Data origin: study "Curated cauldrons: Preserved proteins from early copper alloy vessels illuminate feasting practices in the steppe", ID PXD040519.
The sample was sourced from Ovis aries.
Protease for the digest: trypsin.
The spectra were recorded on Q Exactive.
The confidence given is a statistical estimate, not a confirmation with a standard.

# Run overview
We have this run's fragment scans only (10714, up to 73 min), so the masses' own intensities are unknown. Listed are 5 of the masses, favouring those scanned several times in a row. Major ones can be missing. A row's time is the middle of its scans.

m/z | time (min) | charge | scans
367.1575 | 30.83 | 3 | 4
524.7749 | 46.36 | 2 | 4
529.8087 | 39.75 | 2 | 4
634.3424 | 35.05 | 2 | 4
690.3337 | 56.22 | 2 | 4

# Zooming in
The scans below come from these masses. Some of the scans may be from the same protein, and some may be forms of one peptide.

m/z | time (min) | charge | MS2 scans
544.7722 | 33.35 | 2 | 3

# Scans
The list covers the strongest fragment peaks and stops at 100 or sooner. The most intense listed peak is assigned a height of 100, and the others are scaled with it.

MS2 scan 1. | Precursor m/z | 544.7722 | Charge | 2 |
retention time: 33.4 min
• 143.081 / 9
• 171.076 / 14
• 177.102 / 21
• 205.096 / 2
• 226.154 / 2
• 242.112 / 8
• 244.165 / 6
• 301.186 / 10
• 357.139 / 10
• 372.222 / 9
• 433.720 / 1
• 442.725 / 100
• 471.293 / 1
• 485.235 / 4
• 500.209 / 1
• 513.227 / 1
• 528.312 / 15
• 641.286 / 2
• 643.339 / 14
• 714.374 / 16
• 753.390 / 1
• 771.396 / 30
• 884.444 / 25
Explained peaks: y_2 +PK at 244.165, y_3 +G at 301.186, y_4 +A at 372.222, y_5 +V at 471.293, y_6 +G at 528.312, y_7 +D at 643.339, y_10 +PGS at 884.444, y_10^2 at 442.725, b_2 +GF at 205.096, y_2-18 at 226.154, y_10-18^2 at 433.720, a_2 at 177.102, int PGS at 242.112, int PGSD at 357.139, int PGSDGV at 513.227
Candidates, best first: {"GFPGSDGVAGPK": 0.99}

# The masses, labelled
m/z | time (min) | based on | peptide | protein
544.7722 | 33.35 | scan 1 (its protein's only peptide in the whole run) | GFPGSDGVAGPK | Collagen alpha-1(I) chain (A0A835ZZ30) (rests on one peptide)